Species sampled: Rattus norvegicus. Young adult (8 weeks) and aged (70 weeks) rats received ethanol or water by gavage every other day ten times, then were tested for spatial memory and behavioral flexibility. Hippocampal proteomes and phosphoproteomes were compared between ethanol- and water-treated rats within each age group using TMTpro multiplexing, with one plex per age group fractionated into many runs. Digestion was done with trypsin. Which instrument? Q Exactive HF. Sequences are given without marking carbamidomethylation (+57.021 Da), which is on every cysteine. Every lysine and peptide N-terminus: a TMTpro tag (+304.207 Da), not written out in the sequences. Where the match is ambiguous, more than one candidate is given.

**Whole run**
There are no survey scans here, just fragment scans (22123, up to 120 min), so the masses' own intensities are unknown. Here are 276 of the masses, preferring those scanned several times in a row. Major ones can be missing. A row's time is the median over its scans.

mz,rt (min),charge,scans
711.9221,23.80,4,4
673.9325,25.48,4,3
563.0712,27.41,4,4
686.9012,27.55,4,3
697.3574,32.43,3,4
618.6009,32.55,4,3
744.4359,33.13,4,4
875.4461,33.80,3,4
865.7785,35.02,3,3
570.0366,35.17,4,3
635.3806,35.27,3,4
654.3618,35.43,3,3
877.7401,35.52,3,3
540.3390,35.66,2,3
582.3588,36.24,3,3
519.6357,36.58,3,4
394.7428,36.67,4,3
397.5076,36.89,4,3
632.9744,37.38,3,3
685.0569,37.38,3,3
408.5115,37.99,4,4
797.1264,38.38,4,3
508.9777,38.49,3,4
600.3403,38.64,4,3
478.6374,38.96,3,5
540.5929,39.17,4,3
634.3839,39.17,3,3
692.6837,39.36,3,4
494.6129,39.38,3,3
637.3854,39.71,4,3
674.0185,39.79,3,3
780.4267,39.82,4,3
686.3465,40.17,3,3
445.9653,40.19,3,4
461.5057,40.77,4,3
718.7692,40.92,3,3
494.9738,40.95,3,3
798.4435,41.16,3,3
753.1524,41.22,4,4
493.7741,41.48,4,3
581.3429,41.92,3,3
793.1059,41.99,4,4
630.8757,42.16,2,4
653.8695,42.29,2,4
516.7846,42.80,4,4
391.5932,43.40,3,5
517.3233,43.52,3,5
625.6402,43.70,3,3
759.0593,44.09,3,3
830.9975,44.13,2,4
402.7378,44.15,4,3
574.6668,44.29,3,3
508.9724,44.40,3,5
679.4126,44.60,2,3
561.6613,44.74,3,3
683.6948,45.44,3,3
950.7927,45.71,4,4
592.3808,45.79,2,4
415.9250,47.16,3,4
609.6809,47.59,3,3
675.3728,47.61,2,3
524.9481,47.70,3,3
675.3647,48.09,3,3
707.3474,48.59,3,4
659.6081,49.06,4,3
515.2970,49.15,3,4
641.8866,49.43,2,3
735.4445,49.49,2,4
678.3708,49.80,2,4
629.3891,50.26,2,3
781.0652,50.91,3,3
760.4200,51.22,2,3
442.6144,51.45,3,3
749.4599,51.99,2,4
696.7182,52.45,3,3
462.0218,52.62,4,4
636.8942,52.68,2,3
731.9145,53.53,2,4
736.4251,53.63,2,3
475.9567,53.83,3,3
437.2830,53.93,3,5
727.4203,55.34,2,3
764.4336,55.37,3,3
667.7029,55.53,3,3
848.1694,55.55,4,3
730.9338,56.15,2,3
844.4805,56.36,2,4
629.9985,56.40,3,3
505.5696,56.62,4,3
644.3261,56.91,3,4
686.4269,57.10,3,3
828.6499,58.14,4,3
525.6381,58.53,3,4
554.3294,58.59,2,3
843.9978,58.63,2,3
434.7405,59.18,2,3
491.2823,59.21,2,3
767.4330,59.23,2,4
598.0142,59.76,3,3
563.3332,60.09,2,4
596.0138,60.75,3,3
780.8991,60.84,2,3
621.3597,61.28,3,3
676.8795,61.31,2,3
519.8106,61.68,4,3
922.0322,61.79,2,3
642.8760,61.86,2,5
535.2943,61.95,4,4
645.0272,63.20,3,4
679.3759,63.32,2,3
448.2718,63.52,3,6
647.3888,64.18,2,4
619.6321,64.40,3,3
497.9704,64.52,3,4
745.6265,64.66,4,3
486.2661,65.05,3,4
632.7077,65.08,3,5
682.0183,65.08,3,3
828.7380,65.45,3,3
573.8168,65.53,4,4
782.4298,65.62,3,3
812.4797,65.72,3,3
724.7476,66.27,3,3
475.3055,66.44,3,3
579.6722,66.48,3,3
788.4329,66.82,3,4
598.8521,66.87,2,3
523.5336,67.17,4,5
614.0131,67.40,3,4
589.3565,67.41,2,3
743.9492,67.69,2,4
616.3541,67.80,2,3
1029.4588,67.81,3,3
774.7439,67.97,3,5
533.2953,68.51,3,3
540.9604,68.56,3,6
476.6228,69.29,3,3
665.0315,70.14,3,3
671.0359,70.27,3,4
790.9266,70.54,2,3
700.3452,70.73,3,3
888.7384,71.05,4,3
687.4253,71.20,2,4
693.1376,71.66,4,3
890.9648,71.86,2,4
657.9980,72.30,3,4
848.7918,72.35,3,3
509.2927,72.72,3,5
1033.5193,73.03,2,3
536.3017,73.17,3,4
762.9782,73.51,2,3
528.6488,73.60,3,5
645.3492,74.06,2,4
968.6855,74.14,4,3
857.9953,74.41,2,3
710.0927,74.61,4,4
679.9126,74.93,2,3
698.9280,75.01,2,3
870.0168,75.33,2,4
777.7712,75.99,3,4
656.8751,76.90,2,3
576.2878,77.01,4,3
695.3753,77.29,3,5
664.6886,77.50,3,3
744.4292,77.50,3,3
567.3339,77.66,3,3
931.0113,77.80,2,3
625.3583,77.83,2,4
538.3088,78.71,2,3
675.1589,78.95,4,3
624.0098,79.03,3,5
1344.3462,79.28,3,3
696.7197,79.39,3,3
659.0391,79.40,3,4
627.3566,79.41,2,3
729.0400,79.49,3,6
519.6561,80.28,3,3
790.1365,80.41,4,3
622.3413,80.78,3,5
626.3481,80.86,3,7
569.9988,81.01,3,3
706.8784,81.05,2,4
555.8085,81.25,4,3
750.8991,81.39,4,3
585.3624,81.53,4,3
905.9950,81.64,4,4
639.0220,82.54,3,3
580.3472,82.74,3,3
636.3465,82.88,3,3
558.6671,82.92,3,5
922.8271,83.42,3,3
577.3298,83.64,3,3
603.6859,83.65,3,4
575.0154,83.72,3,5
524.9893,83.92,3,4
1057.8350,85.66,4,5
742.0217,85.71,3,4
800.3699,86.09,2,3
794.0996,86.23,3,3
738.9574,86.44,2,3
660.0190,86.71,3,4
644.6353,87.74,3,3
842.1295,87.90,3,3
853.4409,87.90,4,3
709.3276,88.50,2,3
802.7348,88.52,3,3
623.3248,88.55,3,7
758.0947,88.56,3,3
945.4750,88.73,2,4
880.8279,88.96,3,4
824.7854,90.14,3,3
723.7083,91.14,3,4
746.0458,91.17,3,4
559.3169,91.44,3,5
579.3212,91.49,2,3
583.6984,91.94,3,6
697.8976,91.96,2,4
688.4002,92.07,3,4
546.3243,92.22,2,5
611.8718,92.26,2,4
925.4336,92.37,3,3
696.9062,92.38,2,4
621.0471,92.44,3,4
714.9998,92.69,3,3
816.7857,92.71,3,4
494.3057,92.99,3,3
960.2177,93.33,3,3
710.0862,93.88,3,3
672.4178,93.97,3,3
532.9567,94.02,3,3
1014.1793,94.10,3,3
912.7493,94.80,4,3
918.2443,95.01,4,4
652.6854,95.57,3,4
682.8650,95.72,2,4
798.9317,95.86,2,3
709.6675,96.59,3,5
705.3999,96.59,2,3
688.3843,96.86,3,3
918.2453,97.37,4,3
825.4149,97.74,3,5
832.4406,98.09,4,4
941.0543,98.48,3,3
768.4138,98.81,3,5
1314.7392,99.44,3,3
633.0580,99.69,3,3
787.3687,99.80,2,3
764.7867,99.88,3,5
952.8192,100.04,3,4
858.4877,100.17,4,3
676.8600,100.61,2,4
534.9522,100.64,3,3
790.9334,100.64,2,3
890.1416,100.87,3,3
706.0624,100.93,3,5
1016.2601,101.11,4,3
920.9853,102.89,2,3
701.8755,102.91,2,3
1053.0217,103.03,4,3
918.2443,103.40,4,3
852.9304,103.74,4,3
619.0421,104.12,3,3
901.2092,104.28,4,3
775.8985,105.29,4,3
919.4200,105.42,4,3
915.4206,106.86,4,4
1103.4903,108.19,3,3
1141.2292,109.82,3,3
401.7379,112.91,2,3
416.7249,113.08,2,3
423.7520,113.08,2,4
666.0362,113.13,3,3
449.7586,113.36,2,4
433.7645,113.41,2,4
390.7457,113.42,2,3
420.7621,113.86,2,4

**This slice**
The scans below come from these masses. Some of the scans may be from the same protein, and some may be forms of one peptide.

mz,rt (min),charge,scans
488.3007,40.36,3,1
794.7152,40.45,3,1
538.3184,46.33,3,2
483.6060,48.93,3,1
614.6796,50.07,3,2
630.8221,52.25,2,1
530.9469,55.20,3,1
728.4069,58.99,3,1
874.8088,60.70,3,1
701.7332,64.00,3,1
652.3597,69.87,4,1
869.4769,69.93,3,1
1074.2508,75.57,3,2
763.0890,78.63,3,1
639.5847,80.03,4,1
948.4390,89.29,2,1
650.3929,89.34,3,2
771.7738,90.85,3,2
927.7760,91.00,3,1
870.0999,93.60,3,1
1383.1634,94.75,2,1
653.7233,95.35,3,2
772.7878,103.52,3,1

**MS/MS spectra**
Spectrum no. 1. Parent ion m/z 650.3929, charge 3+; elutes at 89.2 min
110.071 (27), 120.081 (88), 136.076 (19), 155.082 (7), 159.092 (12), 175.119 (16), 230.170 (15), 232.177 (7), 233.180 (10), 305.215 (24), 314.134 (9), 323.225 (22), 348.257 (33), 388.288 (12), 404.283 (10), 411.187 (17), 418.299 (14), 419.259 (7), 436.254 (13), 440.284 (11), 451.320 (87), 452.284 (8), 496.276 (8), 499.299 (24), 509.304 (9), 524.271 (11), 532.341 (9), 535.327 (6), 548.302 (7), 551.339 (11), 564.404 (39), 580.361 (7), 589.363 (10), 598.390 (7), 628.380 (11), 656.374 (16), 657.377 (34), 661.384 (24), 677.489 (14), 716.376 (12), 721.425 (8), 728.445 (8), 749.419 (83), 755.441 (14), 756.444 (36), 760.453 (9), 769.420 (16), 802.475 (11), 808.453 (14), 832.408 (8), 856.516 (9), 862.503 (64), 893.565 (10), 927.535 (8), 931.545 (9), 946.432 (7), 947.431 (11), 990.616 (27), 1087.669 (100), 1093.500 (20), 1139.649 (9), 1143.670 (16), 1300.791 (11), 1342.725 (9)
Fragment matches: y1 +K = 451.320 | y2 +L = 564.404 | y3 +I = 677.489 | y5 +SE = 893.565 | y6 +P = 990.616 | y7 +P = 1087.669 | b1 +M = 436.254 | b2 +V = 535.327 | b4 +DV = 749.419 | b5 +I = 862.503 | a4 = 721.425 | internal-PSE = 314.134 | internal-PPSE = 411.187 | internal-PPSEI = 524.271 | whole tag = 305.215
Best candidate: MVDVIPPSEILK
Match confidence: 0.99

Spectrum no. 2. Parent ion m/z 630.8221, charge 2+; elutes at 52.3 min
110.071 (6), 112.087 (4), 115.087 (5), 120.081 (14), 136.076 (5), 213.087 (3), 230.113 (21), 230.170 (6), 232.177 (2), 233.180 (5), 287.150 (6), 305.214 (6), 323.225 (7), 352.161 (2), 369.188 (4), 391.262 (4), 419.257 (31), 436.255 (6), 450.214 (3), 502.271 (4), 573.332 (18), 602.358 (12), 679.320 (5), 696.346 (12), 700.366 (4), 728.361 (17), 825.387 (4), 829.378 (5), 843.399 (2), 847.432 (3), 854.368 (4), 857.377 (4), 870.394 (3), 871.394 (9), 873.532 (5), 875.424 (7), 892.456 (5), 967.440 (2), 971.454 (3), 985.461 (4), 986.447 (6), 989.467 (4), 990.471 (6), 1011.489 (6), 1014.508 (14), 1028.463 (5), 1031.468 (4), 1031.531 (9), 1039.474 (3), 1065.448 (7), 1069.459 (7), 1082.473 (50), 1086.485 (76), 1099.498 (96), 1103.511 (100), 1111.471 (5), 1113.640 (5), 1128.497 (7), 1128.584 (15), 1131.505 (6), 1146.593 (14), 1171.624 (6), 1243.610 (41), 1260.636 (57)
Fragment matches: y2 +PN = 230.113 | y5 +YFR = 696.346 | y6 +E = 825.387 | b1 +M = 436.255 | b3 +EY = 728.361 | b4 +F = 875.424 | b5 +R = 1031.531 | b6 +P = 1128.584 | y2-NH3 = 213.087 | y3-NH3 = 369.188 | y5-NH3 = 679.320 | b5-NH3 = 1014.508 | a3 = 700.366 | a4 = 847.432 | precursor = 1260.636 | immonium R-NH3 = 112.087 | immonium F = 120.081 | immonium Y = 136.076 | whole tag = 305.214
Best candidate: MEYFRPN
Match confidence: 0.99

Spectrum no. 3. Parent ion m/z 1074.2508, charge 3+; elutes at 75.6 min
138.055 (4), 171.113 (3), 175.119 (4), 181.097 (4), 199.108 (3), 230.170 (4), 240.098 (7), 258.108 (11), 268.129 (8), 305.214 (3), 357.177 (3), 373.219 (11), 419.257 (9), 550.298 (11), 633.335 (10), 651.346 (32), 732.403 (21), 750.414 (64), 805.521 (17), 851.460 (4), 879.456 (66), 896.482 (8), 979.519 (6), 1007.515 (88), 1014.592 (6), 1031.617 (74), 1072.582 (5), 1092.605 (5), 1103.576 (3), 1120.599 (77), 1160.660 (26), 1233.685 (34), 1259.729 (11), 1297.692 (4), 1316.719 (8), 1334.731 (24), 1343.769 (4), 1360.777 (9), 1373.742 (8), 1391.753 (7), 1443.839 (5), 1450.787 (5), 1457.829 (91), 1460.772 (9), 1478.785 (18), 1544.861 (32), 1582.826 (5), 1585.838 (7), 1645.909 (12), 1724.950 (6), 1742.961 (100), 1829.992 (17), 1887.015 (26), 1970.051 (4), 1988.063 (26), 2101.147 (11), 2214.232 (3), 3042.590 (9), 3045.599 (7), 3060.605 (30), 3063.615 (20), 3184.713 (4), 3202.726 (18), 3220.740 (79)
Fragment matches: y1 +R = 175.119 | y3 +PT = 373.219 | y4 +K = 805.521 | y6 +PE = 1031.617 | y7 +E = 1160.660 | y8 +V = 1259.729 | y9 +T = 1360.777 | y10 +P = 1457.829 | y11 +S = 1544.861 | y12 +T = 1645.909 | y13 +P = 1742.961 | y14 +S = 1829.992 | y15 +G = 1887.015 | y16 +T = 1988.063 | y17 +L = 2101.147 | y18 +L = 2214.232 | b1 +N = 419.257 | b2 +M = 550.298 | b3 +T = 651.346 | b4 +V = 750.414 | b5 +E = 879.456 | b6 +Q = 1007.515 | b7 +L = 1120.599 | b8 +L = 1233.685 | b9 +T = 1334.731 | b10 +G = 1391.753 | b11 +S = 1478.785 | y6-NH3 = 1014.592 | y13-H2O = 1724.950 | y16-H2O = 1970.051 | b3-H2O = 633.335 | b4-H2O = 732.403 | b7-NH3 = 1103.576 | b9-H2O = 1316.719 | b10-H2O = 1373.742 | b11-H2O = 1460.772 | a5 = 851.460 | a6 = 979.519 | a7 = 1092.605 | a11 = 1450.787 | precursor = 3220.740 | internal-PT-CO = 171.113 | internal-PT-H2O = 181.097 | internal-PT = 199.108 | internal-EQ-H2O = 240.098 | internal-EQ = 258.108 | internal-VEQ = 357.177 | whole tag = 305.214
Best candidate: NMTVEQLLTGSPTSPTVEPEKPTR
Match confidence: 0.99

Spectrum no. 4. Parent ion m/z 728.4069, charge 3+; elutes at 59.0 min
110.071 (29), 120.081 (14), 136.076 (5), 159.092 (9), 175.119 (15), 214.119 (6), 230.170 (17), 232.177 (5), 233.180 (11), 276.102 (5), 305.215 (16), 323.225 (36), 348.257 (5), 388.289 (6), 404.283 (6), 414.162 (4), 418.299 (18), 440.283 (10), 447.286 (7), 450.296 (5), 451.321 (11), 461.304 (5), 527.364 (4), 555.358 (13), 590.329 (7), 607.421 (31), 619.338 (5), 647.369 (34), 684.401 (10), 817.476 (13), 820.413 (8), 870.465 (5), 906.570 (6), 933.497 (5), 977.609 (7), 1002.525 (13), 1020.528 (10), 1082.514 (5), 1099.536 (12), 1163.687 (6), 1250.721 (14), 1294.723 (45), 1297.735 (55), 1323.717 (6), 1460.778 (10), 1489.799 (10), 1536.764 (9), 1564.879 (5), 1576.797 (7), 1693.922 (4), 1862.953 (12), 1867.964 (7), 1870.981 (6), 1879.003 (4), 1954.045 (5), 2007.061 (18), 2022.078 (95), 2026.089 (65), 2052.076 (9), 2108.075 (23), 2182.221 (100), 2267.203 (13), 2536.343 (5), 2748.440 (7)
Fragment matches: y1 +R = 175.119 | y2 +K = 607.421 | y5 +ALD = 906.570 | y6 +A = 977.609 | y7 +W = 1163.687 | y8 +S = 1250.721 | y11 +NSL = 1564.879 | y12 +E = 1693.922 | b3 +GQE = 619.338 | b5 +NS = 820.413 | b6 +L = 933.497 | b7 +S = 1020.528 | b12 = 1576.797 | b7-H2O = 1002.525 | immonium W = 159.092 | whole tag = 305.215
Best candidate: GQENSLSWAALDKR
Match confidence: 0.90

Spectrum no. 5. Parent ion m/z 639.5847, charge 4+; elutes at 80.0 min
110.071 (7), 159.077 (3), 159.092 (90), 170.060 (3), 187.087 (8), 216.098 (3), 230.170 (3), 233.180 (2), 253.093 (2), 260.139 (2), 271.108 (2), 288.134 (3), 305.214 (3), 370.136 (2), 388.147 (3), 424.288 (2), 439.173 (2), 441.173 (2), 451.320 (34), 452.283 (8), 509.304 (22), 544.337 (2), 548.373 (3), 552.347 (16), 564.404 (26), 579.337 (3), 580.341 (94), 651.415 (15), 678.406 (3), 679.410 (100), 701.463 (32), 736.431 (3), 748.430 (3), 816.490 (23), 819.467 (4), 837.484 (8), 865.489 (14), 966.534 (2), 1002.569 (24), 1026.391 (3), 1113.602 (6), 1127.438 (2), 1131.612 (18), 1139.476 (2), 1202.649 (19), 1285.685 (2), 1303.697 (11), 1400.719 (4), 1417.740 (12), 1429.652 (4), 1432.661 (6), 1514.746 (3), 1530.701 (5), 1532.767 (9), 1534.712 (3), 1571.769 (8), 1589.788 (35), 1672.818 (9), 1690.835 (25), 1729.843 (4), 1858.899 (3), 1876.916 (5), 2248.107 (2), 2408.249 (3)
Fragment matches: y1 +K = 451.320 | y2 +L = 564.404 | y3 +H = 701.463 | y4 +D = 816.490 | y5 +W = 1002.569 | y6 +E = 1131.612 | y7 +A = 1202.649 | y8 +T = 1303.697 | y9 +N = 1417.740 | y10 +D = 1532.767 | y11 +G = 1589.788 | y12 +T = 1690.835 | y13 +W = 1876.916 | b1 +F = 452.283 | b2 +G = 509.304 | b3 +A = 580.341 | b4 +V = 679.410 | b5 +W = 865.489 | b6 +T = 966.534 | y6-H2O = 1113.602 | y8-H2O = 1285.685 | y9-NH3 = 1400.719 | y10-H2O = 1514.746 | y11-H2O = 1571.769 | y12-H2O = 1672.818 | y13-H2O = 1858.899 | a1 = 424.288 | a3 = 552.347 | a4 = 651.415 | internal-TG = 159.077 | internal-NT = 216.098 | internal-DH = 253.093 | internal-WT-CO = 260.139 | internal-WT = 288.134 | internal-TGDN = 388.147 | internal-WDH = 439.173 | immonium H = 110.071 | immonium W = 159.092 | whole tag = 305.214
Best candidate: FGAVWTGDNTAEWDHLK
Match confidence: 0.99

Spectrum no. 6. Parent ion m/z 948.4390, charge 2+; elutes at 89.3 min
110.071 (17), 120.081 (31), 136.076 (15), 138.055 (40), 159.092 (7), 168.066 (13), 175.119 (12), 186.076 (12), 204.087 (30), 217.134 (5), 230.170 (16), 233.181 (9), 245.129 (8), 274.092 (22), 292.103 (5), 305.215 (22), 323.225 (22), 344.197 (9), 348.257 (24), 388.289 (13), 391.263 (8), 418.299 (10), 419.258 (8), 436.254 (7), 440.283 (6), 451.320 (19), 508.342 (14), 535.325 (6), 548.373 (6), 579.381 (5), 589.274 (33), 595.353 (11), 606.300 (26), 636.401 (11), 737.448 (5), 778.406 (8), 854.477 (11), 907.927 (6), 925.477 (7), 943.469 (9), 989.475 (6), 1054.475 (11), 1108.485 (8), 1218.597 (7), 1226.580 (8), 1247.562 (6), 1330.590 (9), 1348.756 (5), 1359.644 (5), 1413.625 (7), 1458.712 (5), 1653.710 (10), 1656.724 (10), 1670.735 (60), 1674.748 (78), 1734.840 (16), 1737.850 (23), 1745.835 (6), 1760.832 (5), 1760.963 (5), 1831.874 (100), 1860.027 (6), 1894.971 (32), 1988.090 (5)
Fragment matches: y1 +R = 175.119 | y5 = 606.300 | y8 +FWD = 1054.475 | y10 +FE = 1330.590 | b1 +N = 419.258 | b5 = 989.475 | y5-NH3 = 589.274 | y11-CH4SO = 1413.625 | b4-CH4SO = 778.406 | b5-CH4SO = 925.477 | b7-CH4SO = 1226.580 | a1 = 391.263 | immonium F = 120.081 | immonium W = 159.092 | whole tag = 305.215
Best candidate: NM[Oxidation]FEFWDW[Dioxidation]VGGR
Match confidence: 0.70
Runners-up: something unlisted (0.30)

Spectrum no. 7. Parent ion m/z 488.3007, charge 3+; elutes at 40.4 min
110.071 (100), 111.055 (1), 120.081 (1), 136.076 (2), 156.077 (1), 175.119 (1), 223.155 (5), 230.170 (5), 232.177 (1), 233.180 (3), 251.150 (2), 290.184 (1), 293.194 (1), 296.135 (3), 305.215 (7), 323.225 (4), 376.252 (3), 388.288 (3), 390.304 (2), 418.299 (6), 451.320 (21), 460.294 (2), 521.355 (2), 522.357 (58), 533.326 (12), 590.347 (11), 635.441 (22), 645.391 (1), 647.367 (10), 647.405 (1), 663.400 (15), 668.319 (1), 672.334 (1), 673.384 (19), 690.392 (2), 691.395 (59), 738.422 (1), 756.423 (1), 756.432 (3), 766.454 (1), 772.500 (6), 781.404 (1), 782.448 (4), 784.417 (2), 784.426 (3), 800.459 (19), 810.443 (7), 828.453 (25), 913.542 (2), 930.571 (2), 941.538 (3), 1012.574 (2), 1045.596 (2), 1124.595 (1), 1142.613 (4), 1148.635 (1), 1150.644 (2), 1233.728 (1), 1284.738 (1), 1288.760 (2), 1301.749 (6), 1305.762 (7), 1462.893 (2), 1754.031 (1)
Fragment matches: y1 +K = 451.320 | y2 +A = 522.357 | y3 +I = 635.441 | y4 +H = 772.500 | y6 +GT = 930.571 | y7 +D = 1045.596 | b1 +I = 418.299 | b2 +D = 533.326 | b3 +G = 590.347 | b4 +T = 691.395 | b5 +H = 828.453 | b6 +I = 941.538 | b7 +A = 1012.574 | y6-NH3 = 913.542 | b4-H2O = 673.384 | b5-H2O = 810.443 | a1 = 390.304 | a4 = 663.400 | a5 = 800.459 | precursor = 1462.893 | internal-HI-CO = 223.155 | internal-HI = 251.150 | internal-GTH = 296.135 | immonium H = 110.071 | whole tag = 305.215
Best candidate: IDGTHIAK
Match confidence: 0.99

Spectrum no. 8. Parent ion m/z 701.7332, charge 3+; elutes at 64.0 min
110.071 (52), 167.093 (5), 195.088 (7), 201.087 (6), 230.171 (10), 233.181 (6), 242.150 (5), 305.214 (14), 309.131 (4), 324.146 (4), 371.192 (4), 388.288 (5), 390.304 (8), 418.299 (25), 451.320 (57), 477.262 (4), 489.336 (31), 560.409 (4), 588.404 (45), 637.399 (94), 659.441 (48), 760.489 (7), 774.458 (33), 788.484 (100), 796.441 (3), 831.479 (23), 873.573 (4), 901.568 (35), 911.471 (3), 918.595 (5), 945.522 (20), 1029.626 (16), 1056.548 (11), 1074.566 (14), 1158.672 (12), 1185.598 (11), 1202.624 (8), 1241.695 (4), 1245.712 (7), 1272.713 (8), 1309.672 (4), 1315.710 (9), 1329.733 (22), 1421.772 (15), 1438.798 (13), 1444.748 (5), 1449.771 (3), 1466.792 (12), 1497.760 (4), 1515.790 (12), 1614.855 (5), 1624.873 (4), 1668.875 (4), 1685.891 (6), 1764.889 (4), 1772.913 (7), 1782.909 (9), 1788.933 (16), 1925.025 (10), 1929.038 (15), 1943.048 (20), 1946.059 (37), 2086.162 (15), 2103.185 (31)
Fragment matches: y1 +K = 451.320 | y2 +W = 637.399 | y3 +H = 774.458 | y4 +G = 831.479 | y5 +N = 945.522 | y6 +E = 1074.566 | y7 +Q = 1202.624 | y8 +L = 1315.710 | y9 +E = 1444.748 | y10 +A = 1515.790 | y11 +V = 1614.855 | y12 +A = 1685.891 | b1 +L = 418.299 | b2 +A = 489.336 | b3 +V = 588.404 | b4 +A = 659.441 | b5 +E = 788.484 | b6 +L = 901.568 | b7 +Q = 1029.626 | b8 +E = 1158.672 | b9 +N = 1272.713 | b10 +G = 1329.733 | b11 +H = 1466.792 | y6-H2O = 1056.548 | y7-NH3 = 1185.598 | y12-NH3 = 1668.875 | b11-NH3 = 1449.771 | a1 = 390.304 | a3 = 560.409 | a5 = 760.489 | a6 = 873.573 | a11 = 1438.798 | precursor = 2103.185 | internal-GH-CO = 167.093 | internal-GH = 195.088 | internal-AE = 201.087 | internal-LQ = 242.150 | internal-NGH = 309.131 | internal-HW = 324.146 | internal-ELQ = 371.192 | immonium H = 110.071 | whole tag = 305.214
Best candidate: LAVAELQENGHWK
Match confidence: 0.99

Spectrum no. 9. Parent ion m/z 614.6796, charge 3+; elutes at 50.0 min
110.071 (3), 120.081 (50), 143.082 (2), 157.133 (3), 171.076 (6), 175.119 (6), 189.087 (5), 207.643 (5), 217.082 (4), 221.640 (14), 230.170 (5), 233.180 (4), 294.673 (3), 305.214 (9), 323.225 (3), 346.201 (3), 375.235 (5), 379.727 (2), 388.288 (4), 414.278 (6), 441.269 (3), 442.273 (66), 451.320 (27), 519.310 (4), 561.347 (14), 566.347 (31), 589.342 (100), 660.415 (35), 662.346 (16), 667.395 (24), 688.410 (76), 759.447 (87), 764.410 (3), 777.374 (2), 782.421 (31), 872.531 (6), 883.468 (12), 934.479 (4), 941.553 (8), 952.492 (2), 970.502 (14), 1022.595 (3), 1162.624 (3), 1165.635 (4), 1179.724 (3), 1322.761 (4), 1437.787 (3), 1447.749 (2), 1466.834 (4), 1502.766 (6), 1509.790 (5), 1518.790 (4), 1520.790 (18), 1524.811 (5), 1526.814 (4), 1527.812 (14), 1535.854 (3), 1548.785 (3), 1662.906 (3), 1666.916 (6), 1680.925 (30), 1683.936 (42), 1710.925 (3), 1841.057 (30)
Fragment matches: y1 +K = 451.320 | y2 +D = 566.347 | y3 +T = 667.395 | y4 +N[Deamidated] = 782.421 | y5 +T = 883.468 | y6 +S = 970.502 | b1 +H = 442.273 | b1++ = 221.640 | b2 +F = 589.342 | b3 +V = 688.410 | b4 +A = 759.447 | b5 +L = 872.531 | y4-H2O = 764.410 | y6-H2O = 952.492 | b6-H2O = 941.553 | a1 = 414.278 | a2 = 561.347 | a3 = 660.415 | internal-ST-H2O = 171.076 | internal-ST = 189.087 | internal-TN[Deamidated] = 217.082 | immonium H = 110.071 | immonium F = 120.081 | whole tag = 305.214
Best candidate: HFVALSTN[Deamidated]TDK
Match confidence: 0.99

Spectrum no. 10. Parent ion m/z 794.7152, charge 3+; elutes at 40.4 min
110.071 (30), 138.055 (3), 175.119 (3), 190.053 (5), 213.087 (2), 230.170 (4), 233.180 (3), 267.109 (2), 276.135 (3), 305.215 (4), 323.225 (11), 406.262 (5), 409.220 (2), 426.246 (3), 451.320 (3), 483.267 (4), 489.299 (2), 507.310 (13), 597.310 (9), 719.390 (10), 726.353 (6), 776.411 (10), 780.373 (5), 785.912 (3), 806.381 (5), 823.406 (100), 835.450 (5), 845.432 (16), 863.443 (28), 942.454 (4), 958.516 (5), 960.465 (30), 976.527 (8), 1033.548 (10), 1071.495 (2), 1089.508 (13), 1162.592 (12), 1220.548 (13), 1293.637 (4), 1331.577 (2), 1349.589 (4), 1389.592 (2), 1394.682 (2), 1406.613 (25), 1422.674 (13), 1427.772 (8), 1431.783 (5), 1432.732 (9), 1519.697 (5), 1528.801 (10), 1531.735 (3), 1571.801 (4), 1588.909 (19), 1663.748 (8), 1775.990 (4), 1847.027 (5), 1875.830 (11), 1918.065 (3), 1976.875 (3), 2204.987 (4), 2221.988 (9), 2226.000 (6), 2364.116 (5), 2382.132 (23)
Fragment matches: -
Best candidate: unidentified

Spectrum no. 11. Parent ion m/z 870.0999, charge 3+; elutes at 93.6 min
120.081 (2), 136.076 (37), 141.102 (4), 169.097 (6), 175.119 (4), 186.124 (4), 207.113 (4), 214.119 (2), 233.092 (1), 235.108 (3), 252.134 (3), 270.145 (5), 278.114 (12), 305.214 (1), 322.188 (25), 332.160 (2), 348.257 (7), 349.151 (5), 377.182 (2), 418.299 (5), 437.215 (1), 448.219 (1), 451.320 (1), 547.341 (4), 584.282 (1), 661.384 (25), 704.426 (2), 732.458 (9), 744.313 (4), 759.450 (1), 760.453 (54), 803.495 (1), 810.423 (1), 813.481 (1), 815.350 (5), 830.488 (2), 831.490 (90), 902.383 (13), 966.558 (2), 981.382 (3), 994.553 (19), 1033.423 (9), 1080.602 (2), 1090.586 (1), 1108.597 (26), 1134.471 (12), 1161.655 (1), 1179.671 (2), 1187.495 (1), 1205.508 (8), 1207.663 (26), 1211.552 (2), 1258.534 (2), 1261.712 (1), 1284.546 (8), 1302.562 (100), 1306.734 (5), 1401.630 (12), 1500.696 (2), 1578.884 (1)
Fragment matches: y1 +R = 175.119 | y2 +F = 322.188 | y3 +D = 437.215 | y4 +F = 584.282 | y5 +C = 744.313 | y6 +A = 815.350 | y7 +S = 902.383 | y8 +M = 1033.423 | y9 +T = 1134.471 | y10 +A = 1205.508 | y11 +P = 1302.562 | y12 +V = 1401.630 | y13 +V = 1500.696 | b1 +L = 418.299 | b2 +E = 547.341 | b4 +GG = 661.384 | b5 +V = 760.453 | b6 +A = 831.490 | b7 +Y = 994.553 | b8 +N = 1108.597 | b9 +V = 1207.663 | b10 +V = 1306.734 | y10-H2O = 1187.495 | y11-H2O = 1284.546 | b6-H2O = 813.481 | b8-H2O = 1090.586 | a5 = 732.458 | a6 = 803.495 | a7 = 966.558 | a8 = 1080.602 | a9 = 1179.671 | internal-PA-CO = 141.102 | internal-PA = 169.097 | internal-NV-CO = 186.124 | internal-AY-CO = 207.113 | internal-NV = 214.119 | internal-AY = 235.108 | internal-PAT-H2O = 252.134 | internal-PAT = 270.145 | internal-YN = 278.114 | internal-AYN = 349.151 | internal-YNV = 377.182 | internal-VAYN = 448.219 | immonium F = 120.081 | immonium Y = 136.076 | whole tag = 305.214
Best candidate: LEGGVAYNVVPATMSACFDFR
Match confidence: 0.99

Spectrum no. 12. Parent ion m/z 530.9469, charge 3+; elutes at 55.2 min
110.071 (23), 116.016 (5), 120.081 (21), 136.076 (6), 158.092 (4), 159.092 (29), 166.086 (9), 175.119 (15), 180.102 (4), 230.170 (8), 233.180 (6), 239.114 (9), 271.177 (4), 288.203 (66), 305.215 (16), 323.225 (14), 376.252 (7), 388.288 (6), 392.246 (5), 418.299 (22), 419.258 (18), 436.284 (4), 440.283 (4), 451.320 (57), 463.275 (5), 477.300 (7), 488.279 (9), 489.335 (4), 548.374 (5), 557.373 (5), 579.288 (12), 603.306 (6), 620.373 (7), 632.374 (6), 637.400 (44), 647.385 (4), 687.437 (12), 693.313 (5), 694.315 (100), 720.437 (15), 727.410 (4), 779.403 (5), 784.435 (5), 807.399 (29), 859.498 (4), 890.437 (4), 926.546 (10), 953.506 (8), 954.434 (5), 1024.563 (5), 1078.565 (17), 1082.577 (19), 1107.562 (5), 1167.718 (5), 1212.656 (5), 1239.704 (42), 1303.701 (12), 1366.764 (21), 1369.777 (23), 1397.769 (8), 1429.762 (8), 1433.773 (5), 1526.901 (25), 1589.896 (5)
Fragment matches: y1 +K = 451.320 | y2 +W = 637.400 | y3 +M[Oxidation] = 784.435 | b1 +N = 419.258 | b2 +C = 579.288 | b3 +D = 694.315 | b4 +L = 807.399 | b5 +M[Oxidation] = 954.434 | y2-NH3 = 620.373 | y3-CH4SO = 720.437 | b5-CH4SO = 890.437 | a4 = 779.403 | immonium W = 159.092 | whole tag = 305.215
Best candidate: NCDLM[Oxidation]WK
Match confidence: 0.99

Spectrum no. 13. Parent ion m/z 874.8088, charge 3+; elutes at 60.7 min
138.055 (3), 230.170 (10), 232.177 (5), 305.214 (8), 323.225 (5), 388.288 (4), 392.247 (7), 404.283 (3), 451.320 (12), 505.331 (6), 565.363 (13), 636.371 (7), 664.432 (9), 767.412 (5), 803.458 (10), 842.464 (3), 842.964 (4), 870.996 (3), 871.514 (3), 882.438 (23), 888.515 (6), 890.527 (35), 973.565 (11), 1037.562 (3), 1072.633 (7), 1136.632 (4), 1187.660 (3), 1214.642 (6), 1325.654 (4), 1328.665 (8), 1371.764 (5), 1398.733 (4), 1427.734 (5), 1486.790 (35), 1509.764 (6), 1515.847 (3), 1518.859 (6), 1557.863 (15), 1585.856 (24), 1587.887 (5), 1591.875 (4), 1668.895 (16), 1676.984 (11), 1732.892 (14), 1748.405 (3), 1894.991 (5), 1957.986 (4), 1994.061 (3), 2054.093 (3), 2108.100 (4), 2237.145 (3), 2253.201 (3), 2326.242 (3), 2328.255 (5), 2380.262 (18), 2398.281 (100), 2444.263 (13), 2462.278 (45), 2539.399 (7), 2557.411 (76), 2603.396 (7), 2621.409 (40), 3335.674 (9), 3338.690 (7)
Fragment matches: y1 +K = 451.320 | y2 +N = 565.363 | y3 +V = 664.432 | y5 +PE = 890.527 | y6 +M[Oxidation] = 1037.562 | y7 +V = 1136.632 | y10++ +GKD = 870.996 | b1 +S = 392.247 | b2 +I = 505.331 | b3 +M = 636.371 | b4 +M = 767.412 | b5 +D = 882.438 | b7 +GK = 1371.764 | b8 +D = 1486.790 | b9 +V = 1585.856 | b10 +M[Oxidation] = 1732.892 | y6-CH4SO = 973.565 | y7-CH4SO = 1072.633 | y8-CH4SO = 1187.660 | y10-CH4SO = 1676.984 | y13-CH4SO = 2054.093 | b10-CH4SO = 1668.895 | b12-CH4SO = 1894.991 | b13-CH4SO = 1994.061 | b14-CH4SO = 2108.100 | a9 = 1557.863 | whole tag = 305.214
Best candidate: SIMMDGKDVM[Oxidation]PEVNK
Match confidence: 0.99

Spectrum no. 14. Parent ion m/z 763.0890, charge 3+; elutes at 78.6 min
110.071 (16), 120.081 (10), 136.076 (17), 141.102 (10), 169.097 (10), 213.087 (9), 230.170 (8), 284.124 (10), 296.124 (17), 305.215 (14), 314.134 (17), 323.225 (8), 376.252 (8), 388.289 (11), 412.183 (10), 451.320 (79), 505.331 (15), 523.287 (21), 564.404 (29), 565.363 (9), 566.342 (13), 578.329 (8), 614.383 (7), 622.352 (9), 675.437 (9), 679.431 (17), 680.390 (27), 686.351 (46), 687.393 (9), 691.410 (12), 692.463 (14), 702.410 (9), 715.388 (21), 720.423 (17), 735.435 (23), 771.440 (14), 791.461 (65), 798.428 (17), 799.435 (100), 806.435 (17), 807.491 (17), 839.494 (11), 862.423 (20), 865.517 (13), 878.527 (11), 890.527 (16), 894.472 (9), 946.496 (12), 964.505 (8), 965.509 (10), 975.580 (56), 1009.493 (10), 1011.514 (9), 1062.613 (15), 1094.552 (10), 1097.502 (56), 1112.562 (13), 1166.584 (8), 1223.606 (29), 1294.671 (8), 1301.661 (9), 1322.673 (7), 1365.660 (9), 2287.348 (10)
Fragment matches: y1 +K = 451.320 | y2 +L = 564.404 | y3 +Q = 692.463 | y4 +D = 807.491 | y5 +A = 878.527 | y6 +P = 975.580 | y7 +S = 1062.613 | b1 +A = 376.252 | b2 +M[Oxidation] = 523.287 | b3 +Y = 686.351 | b4 +L = 799.435 | b6 +PD = 1011.514 | b7 +T = 1112.562 | y3-NH3 = 675.437 | b3-CH4SO = 622.352 | b4-CH4SO = 735.435 | b7-H2O = 1094.552 | b9-H2O = 1294.671 | a4 = 771.440 | internal-PA-CO = 141.102 | internal-PA = 169.097 | internal-PD = 213.087 | internal-PAD = 284.124 | internal-PDT-H2O = 296.124 | internal-PDT = 314.134 | internal-PADQ = 412.183 | immonium Y = 136.076 | whole tag = 305.215
Best candidate: AM[Oxidation]YLPDTLSPADQLK
Match confidence: 0.99
Probable co-eluting peptide: SLWDSASGGGVVAIDNK, 3+, precursor 762.09. Ions: b2 = 505.331 | y2 = 565.363 | y3 = 680.390 | b3 = 691.410 | b4 = 806.435 | b6 = 964.505

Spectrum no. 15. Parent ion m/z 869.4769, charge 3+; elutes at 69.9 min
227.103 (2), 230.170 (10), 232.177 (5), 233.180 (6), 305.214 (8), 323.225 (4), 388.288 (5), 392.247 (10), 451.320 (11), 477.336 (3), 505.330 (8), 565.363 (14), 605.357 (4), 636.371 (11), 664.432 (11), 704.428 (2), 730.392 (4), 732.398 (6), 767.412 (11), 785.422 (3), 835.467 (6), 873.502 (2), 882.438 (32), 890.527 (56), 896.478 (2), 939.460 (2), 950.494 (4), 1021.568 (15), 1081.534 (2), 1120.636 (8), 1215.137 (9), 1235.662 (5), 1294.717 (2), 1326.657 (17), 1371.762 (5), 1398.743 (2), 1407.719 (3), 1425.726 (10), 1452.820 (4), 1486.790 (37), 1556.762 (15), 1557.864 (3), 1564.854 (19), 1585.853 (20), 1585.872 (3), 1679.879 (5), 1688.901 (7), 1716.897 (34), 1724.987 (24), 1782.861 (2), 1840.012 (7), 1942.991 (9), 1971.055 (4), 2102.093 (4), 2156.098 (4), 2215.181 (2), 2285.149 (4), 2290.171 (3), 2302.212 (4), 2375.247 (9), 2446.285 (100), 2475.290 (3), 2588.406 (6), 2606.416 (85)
Against scan 13, the neutral mass is about 16.00 Da lighter. The peaks in common include that scan's b5, b7, b8, b9, y1, y2, y3 and y5. Moved by the same mass: that scan's b10 to 1716.897, y6 to 1021.568, y7 to 1120.636.
Fragment matches: y1 +K = 451.320 | y2 +N = 565.363 | y3 +V = 664.432 | y5 +PE = 890.527 | y6 +M = 1021.568 | y7 +V = 1120.636 | y8 +D = 1235.662 | y10 +GK = 1724.987 | y11 +D = 1840.012 | y12 +M = 1971.055 | y13 +M = 2102.093 | y14 +I = 2215.181 | b1 +S = 392.247 | b2 +I = 505.330 | b3 +M = 636.371 | b4 +M = 767.412 | b5 +D = 882.438 | b6 +G = 939.460 | b7 +K = 1371.762 | b8 +D = 1486.790 | b9 +V = 1585.853 | b10 +M = 1716.897 | b12 +PE = 1942.991 | b14 +VN = 2156.098 | y5-NH3 = 873.502 | a2 = 477.336 | a9 = 1557.864 | a10 = 1688.901 | precursor = 2606.416 | internal-PE = 227.103 | internal-DGK = 605.357 | internal-GKDV = 704.428 | whole tag = 305.214
Best candidate: SIMMDGKDVMPEVNK
Match confidence: 0.99

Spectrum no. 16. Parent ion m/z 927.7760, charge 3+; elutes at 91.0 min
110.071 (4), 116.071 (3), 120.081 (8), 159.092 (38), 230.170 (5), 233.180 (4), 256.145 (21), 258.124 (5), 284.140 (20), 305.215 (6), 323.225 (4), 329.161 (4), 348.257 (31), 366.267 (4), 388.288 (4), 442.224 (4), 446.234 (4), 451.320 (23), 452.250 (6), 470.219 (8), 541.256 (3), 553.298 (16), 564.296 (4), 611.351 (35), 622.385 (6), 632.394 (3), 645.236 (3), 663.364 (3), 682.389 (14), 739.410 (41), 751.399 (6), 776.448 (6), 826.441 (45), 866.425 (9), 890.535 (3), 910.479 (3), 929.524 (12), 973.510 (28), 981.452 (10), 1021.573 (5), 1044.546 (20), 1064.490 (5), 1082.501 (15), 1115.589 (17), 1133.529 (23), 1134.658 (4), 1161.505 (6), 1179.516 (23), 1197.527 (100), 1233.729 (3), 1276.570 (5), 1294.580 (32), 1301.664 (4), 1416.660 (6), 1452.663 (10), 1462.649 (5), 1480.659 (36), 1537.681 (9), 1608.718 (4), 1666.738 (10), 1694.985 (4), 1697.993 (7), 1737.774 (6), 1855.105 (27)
Fragment matches: y1 +K = 451.320 | y2 +C = 611.351 | y3 +A = 682.389 | y4 +G = 739.410 | y5 +S = 826.441 | y6 +F = 973.510 | y7 +A = 1044.546 | y8 +A = 1115.589 | y9 +W = 1301.664 | b1 +M[Oxidation] = 452.250 | b2 +T = 553.298 | b4 +PT = 751.399 | b5 +D = 866.425 | b6 +D = 981.452 | b7 +T = 1082.501 | b8 +D = 1197.527 | b9 +P = 1294.580 | b10 +W = 1480.659 | b11 +W = 1666.738 | b12 +A = 1737.774 | b7-H2O = 1064.490 | b8-CH4SO = 1133.529 | b8-H2O = 1179.516 | b9-H2O = 1276.570 | b10-CH4SO = 1416.660 | b10-H2O = 1462.649 | a10 = 1452.663 | internal-PW-CO = 256.145 | internal-WA = 258.124 | internal-PW = 284.140 | internal-WAA = 329.161 | internal-PWW = 470.219 | internal-PWWA = 541.256 | internal-PTDDTD = 645.236 | immonium F = 120.081 | immonium W = 159.092 | whole tag = 305.215
Best candidate: M[Oxidation]TPTDDTDPWWAAFSGACK
Match confidence: 0.99

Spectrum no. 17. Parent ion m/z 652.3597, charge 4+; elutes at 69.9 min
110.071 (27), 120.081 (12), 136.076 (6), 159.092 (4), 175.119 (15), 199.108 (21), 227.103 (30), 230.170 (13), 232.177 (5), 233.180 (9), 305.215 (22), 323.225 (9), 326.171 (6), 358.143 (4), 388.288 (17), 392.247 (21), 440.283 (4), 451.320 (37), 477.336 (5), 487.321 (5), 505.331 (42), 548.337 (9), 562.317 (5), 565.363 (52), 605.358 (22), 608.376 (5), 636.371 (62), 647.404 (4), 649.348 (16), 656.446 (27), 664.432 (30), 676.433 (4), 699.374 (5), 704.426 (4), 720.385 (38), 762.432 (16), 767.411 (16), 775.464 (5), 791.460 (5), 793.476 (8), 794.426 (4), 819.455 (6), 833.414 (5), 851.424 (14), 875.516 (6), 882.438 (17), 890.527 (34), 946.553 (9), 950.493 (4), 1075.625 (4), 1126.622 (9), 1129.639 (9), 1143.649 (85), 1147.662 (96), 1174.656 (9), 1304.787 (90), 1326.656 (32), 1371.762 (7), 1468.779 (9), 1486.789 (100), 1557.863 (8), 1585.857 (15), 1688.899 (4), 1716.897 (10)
Same neutral mass as scan 15, at another charge and at about the same time. The peaks in common include scan 15's b7, b8, b9, b10, y1, y2, y3 and y5.
Fragment matches: y1 +K = 451.320 | y2 +N = 565.363 | y3 +V = 664.432 | y4 +E = 793.476 | y5 +P = 890.527 | b1 +S = 392.247 | b2 +I = 505.331 | b3 +M = 636.371 | b4 +M = 767.411 | b5 +D = 882.438 | b7 +GK = 1371.762 | b8 +D = 1486.789 | b9 +V = 1585.857 | b10 +M = 1716.897 | y2-NH3 = 548.337 | y3-NH3 = 647.404 | y4-H2O = 775.464 | b2-H2O = 487.321 | b8-H2O = 1468.779 | a2 = 477.336 | a3 = 608.376 | a9 = 1557.863 | a10 = 1688.899 | internal-PEV = 326.171 | internal-MPE = 358.143 | internal-DGK = 605.358 | internal-GKDV = 704.426 | internal-DGKD = 720.385 | whole tag = 305.215
Best candidate: SIMMDGKDVMPEVNK
Match confidence: 0.99

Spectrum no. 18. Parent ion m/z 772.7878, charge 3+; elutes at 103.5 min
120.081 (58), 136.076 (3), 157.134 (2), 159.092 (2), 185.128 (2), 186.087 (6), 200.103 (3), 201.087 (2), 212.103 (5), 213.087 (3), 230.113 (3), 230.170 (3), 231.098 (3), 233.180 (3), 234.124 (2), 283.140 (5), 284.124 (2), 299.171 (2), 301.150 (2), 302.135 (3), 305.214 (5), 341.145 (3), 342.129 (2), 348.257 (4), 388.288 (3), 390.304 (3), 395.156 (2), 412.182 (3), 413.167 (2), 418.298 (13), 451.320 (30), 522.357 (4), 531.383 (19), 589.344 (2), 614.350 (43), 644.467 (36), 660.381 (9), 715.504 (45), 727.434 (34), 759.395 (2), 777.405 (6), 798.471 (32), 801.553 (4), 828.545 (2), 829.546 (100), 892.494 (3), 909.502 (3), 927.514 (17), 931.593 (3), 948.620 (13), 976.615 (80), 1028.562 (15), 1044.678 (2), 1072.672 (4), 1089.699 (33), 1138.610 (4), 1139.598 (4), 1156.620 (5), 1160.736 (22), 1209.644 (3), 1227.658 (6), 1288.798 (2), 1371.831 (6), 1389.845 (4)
Fragment matches: y1 +K = 451.320 | y2 +M[Dioxidation] = 614.350 | y3 +L = 727.434 | y4 +A = 798.471 | y5 +E = 927.514 | y6 +T = 1028.562 | y7 +Q = 1156.620 | y8 +A = 1227.658 | b1 +I = 418.298 | b2 +L = 531.383 | b3 +L = 644.467 | b4 +A = 715.504 | b5 +N = 829.546 | b6 +F = 976.615 | b7 +L = 1089.699 | b8 +A = 1160.736 | b9 +Q = 1288.798 | b10 +T = 1389.845 | y5-H2O = 909.502 | y7-H2O = 1138.610 | y7-NH3 = 1139.598 | y8-H2O = 1209.644 | b7-NH3 = 1072.672 | b10-H2O = 1371.831 | a1 = 390.304 | a5 = 801.553 | a6 = 948.620 | internal-LA-CO = 157.134 | internal-LA = 185.128 | internal-AN = 186.087 | internal-AQ = 200.103 | internal-EA = 201.087 | internal-QT-H2O = 212.103 | internal-TE-H2O = 213.087 | internal-QT = 230.113 | internal-TE = 231.098 | internal-AQT-H2O = 283.140 | internal-TEA-H2O = 284.124 | internal-LAN = 299.171 | internal-AQT = 301.150 | internal-TEA = 302.135 | immonium F = 120.081 | whole tag = 305.214
Best candidate: ILLANFLAQTEALM[Dioxidation]K
Match confidence: 0.90

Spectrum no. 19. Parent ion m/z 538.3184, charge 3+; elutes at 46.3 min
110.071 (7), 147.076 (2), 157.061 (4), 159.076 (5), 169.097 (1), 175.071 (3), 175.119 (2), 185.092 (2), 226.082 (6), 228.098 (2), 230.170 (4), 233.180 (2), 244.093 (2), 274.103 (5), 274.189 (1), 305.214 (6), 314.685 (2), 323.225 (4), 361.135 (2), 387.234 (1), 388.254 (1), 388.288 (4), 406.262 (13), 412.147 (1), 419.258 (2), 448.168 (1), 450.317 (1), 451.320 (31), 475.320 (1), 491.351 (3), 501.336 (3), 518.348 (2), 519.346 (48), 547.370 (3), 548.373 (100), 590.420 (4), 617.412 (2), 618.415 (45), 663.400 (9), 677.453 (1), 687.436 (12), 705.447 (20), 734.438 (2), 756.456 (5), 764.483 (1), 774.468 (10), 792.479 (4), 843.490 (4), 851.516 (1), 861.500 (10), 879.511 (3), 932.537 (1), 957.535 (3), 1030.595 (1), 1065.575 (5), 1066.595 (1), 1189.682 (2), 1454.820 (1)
Fragment matches: y1 +K = 451.320 | y2 +P = 548.373 | y3 +D = 663.400 | y4 +A = 734.438 | b1 +T = 406.262 | b2 +L = 519.346 | b3 +V = 618.415 | b4 +S = 705.447 | b5 +S = 792.479 | b6 +S = 879.511 | b8 +AD = 1065.575 | y9-H2O = 1189.682 | b2-H2O = 501.336 | b4-H2O = 687.436 | b5-H2O = 774.468 | b6-H2O = 861.500 | b7-H2O = 932.537 | a2 = 491.351 | a3 = 590.420 | a4 = 677.453 | a5 = 764.483 | a6 = 851.516 | internal-SS-CO = 147.076 | internal-SS-H2O = 157.061 | internal-SA = 159.076 | internal-SS = 175.071 | internal-SAD = 274.103 | internal-SSAD = 361.135 | whole tag = 305.214
Best candidate: TLVSSSADPK
Match confidence: 0.99

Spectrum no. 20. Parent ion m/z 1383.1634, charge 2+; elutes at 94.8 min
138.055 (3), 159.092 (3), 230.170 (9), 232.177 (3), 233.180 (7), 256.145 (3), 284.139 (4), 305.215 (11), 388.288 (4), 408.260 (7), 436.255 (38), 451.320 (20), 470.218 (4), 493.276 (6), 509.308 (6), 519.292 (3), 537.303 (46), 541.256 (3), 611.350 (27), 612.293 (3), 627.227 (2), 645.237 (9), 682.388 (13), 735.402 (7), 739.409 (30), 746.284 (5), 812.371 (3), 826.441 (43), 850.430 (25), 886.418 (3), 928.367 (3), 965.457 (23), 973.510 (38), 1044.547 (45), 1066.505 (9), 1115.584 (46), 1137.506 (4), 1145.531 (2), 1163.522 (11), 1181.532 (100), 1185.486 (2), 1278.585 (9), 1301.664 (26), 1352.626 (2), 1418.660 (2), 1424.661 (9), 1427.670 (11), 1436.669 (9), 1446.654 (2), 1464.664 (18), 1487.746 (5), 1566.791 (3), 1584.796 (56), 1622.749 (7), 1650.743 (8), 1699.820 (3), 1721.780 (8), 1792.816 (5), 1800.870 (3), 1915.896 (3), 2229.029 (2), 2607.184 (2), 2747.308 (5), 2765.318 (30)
Compared with scan 16, the neutral mass is about 15.99 Da lighter. Recurring here: that scan's y2, y3, y4, y5, y6, y7, y8 and y9. Moved by the same mass: scan 16's b1 to 436.255, b2 to 537.303, b4 to 735.402, b5 to 850.430, b6 to 965.457.
Fragment matches: y1 +K = 451.320 | y2 +C = 611.350 | y3 +A = 682.388 | y4 +G = 739.409 | y5 +S = 826.441 | y6 +F = 973.510 | y7 +A = 1044.547 | y8 +A = 1115.584 | y9 +W = 1301.664 | y10 +W = 1487.746 | y11 +P = 1584.796 | y12 +D = 1699.820 | y13 +T = 1800.870 | y14 +D = 1915.896 | y17 +PTD = 2229.029 | b1 +M = 436.255 | b2 +T = 537.303 | b4 +PT = 735.402 | b5 +D = 850.430 | b6 +D = 965.457 | b7 +T = 1066.505 | b8 +D = 1181.532 | b9 +P = 1278.585 | b10 +W = 1464.664 | b11 +W = 1650.743 | b12 +A = 1721.780 | b13 +A = 1792.816 | y11-H2O = 1566.791 | b2-H2O = 519.292 | b8-H2O = 1163.522 | b10-H2O = 1446.654 | a1 = 408.260 | a2 = 509.308 | a10 = 1436.669 | a11 = 1622.749 | precursor = 2765.318 | internal-PW-CO = 256.145 | internal-PW = 284.139 | internal-PWW = 470.218 | internal-PWWA = 541.256 | internal-PWWAA = 612.293 | internal-PTDDTD = 645.237 | immonium W = 159.092 | whole tag = 305.215
Best candidate: MTPTDDTDPWWAAFSGACK
Match confidence: 0.99

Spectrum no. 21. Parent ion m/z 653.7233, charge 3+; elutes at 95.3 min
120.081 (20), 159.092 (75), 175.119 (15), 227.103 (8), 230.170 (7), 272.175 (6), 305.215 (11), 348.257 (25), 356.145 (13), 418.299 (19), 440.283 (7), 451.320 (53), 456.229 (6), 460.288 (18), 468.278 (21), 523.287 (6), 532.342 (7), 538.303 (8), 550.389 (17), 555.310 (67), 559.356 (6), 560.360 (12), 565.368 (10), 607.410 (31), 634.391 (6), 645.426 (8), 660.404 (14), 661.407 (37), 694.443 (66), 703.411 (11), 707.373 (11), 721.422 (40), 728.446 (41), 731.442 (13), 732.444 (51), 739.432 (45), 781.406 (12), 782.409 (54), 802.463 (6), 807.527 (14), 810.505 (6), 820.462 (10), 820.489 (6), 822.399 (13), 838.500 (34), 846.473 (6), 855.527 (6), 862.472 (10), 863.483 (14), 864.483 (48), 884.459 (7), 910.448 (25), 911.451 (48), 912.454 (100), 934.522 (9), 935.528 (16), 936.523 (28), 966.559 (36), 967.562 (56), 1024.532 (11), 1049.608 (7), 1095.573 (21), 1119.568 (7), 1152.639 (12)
Fragment matches: y1 +K = 451.320 | y2 +V = 550.389 | y3 +G = 607.410 | y4 +S = 694.443 | y5 +L = 807.527 | b1 +I = 418.299 | b2 +F = 565.368 | b4 +SS = 739.432 | b5 +V = 838.500 | b6 +Q = 966.559 | b7 +W = 1152.639 | b3-H2O = 634.391 | b4-H2O = 721.422 | b5-H2O = 820.489 | a5 = 810.505 | immonium F = 120.081 | immonium W = 159.092 | whole tag = 305.215
Best candidate: IFSSVQWLSGVK
Match confidence: 0.99

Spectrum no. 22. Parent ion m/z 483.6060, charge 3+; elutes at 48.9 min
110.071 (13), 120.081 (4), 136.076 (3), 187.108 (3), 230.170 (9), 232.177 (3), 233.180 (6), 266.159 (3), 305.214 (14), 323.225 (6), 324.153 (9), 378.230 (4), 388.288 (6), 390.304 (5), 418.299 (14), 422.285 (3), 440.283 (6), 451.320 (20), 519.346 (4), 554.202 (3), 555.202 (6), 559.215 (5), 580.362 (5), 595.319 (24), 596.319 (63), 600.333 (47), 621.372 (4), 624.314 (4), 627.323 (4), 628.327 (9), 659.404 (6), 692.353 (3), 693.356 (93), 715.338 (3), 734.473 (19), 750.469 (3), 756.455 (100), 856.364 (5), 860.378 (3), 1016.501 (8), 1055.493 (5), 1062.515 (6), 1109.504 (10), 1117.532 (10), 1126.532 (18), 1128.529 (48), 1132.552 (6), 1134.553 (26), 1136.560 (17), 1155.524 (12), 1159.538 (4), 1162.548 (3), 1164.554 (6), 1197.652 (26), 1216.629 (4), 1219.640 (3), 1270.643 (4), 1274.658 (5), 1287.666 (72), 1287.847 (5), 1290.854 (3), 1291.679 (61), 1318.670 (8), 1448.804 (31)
Fragment matches: -
Best candidate: no confident match

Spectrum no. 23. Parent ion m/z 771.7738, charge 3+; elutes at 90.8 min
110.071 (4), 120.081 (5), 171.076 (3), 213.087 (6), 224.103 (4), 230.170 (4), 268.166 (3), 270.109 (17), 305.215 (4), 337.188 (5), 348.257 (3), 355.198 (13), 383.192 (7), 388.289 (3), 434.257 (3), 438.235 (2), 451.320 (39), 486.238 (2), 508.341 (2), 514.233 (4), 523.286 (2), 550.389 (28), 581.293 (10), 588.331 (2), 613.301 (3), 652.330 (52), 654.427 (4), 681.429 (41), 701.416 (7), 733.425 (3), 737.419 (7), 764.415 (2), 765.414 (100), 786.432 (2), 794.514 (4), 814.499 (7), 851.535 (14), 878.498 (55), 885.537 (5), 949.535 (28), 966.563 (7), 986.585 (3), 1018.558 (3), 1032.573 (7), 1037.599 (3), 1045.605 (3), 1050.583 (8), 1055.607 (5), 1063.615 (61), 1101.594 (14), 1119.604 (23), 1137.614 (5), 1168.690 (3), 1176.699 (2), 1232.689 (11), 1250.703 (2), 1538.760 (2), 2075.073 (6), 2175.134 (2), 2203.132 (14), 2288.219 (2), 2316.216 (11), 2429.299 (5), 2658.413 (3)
Fragment matches: y1 +K = 451.320 | y2 +V = 550.389 | y3 +M = 681.429 | y4 +I = 794.514 | y5 +G = 851.535 | y6 +D = 966.563 | y7 +P = 1063.615 | y8 +L = 1176.699 | b1 +E = 434.257 | b2 +M[Oxidation] = 581.293 | b3 +A = 652.330 | b4 +L = 765.414 | b5 +L = 878.498 | b6 +A = 949.535 | b7 +T = 1050.583 | b8 +S = 1137.614 | b9 +L = 1250.703 | y7-H2O = 1045.605 | b3-CH4SO = 588.331 | b4-CH4SO = 701.416 | b5-CH4SO = 814.499 | b6-CH4SO = 885.537 | b7-CH4SO = 986.585 | b7-H2O = 1032.573 | b8-H2O = 1119.604 | b9-H2O = 1232.689 | a4 = 737.419 | internal-PD = 213.087 | internal-PDG = 270.109 | internal-LPDG = 383.192 | internal-PDGIM = 514.233 | internal-PDGIMV = 613.301 | whole tag = 305.215
Best candidate: EM[Oxidation]ALLATSLPDGIMVK
Match confidence: 0.99

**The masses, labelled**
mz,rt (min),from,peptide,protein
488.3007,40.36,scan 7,IDGTHIAK,Gpi
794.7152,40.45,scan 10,unlabelled,-
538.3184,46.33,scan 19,TLVSSSADPK,Ganab
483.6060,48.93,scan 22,unlabelled,-
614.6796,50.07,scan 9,HFVALSTN[Deamidated]TDK,Gpi
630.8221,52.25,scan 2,MEYFRPN,Mtarc2
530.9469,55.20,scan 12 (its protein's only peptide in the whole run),NCDLM[Oxidation]WK,Qdpr (rests on one peptide)
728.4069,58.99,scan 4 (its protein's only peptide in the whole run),GQENSLSWAALDKR,Xrn1 (rests on one peptide)
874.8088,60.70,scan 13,SIMMDGKDVM[Oxidation]PEVNK,Gpi
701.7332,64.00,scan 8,LAVAELQENGHWK,Pgm2l1
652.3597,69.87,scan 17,SIMMDGKDVMPEVNK,Gpi
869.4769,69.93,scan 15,SIMMDGKDVMPEVNK,Gpi
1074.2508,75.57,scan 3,NMTVEQLLTGSPTSPTVEPEKPTR,Ube2o
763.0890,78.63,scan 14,AM[Oxidation]YLPDTLSPADQLK,Letm1
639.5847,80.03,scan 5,FGAVWTGDNTAEWDHLK,Ganab
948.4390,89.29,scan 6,NM[Oxidation]FEFWDW[Dioxidation]VGGR (uncertain),"Gpi, if the peptide is right"
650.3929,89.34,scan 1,MVDVIPPSEILK,Letm1
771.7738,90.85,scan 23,EM[Oxidation]ALLATSLPDGIMVK,Ube2o
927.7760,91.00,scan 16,M[Oxidation]TPTDDTDPWWAAFSGACK,Acy1a (or a close relative)
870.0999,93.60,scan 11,LEGGVAYNVVPATMSACFDFR,Acy1a (or a close relative)
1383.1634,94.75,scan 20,MTPTDDTDPWWAAFSGACK,Acy1a (or a close relative)
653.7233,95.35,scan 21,IFSSVQWLSGVK,Ube2o
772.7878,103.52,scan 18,ILLANFLAQTEALM[Dioxidation]K,Gpi

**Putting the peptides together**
- Scans 1 and 14: 2 peptides of Mitochondrial proton/calcium exchanger protein (Letm1, Q5XIN6). These scans cover residues 419-433 and 514-525 of its 739 residues.
- Scans 3, 21 and 23: 3 peptides of (E3-independent) E2 ubiquitin-conjugating enzyme (Ube2o, A0A8I6A0W6). These scans cover residues 270-281, 826-849 and 961-976 of its 1291 residues.
- Scans 5 and 19: 2 peptides of Glucosidase II alpha subunit (Ganab, D3ZAN3). These scans cover residues 633-649 and 893-902 of its 966 residues.
- Scans 7, 9, 13, 15, 17 and 18: 4 peptides of Glucose-6-phosphate isomerase (Gpi, Q6P6V0). These scans cover residues 110-124, 187-194, 242-252 and 424-438 of its 558 residues. Scan 6 may belong here too.
- Scans 11, 16 and 20: 2 peptides of Aminoacylase-1A (Acy1a, Q6AYS7). These scans cover residues 256-276 and 314-332 of its 408 residues. Each could also come from a close relative.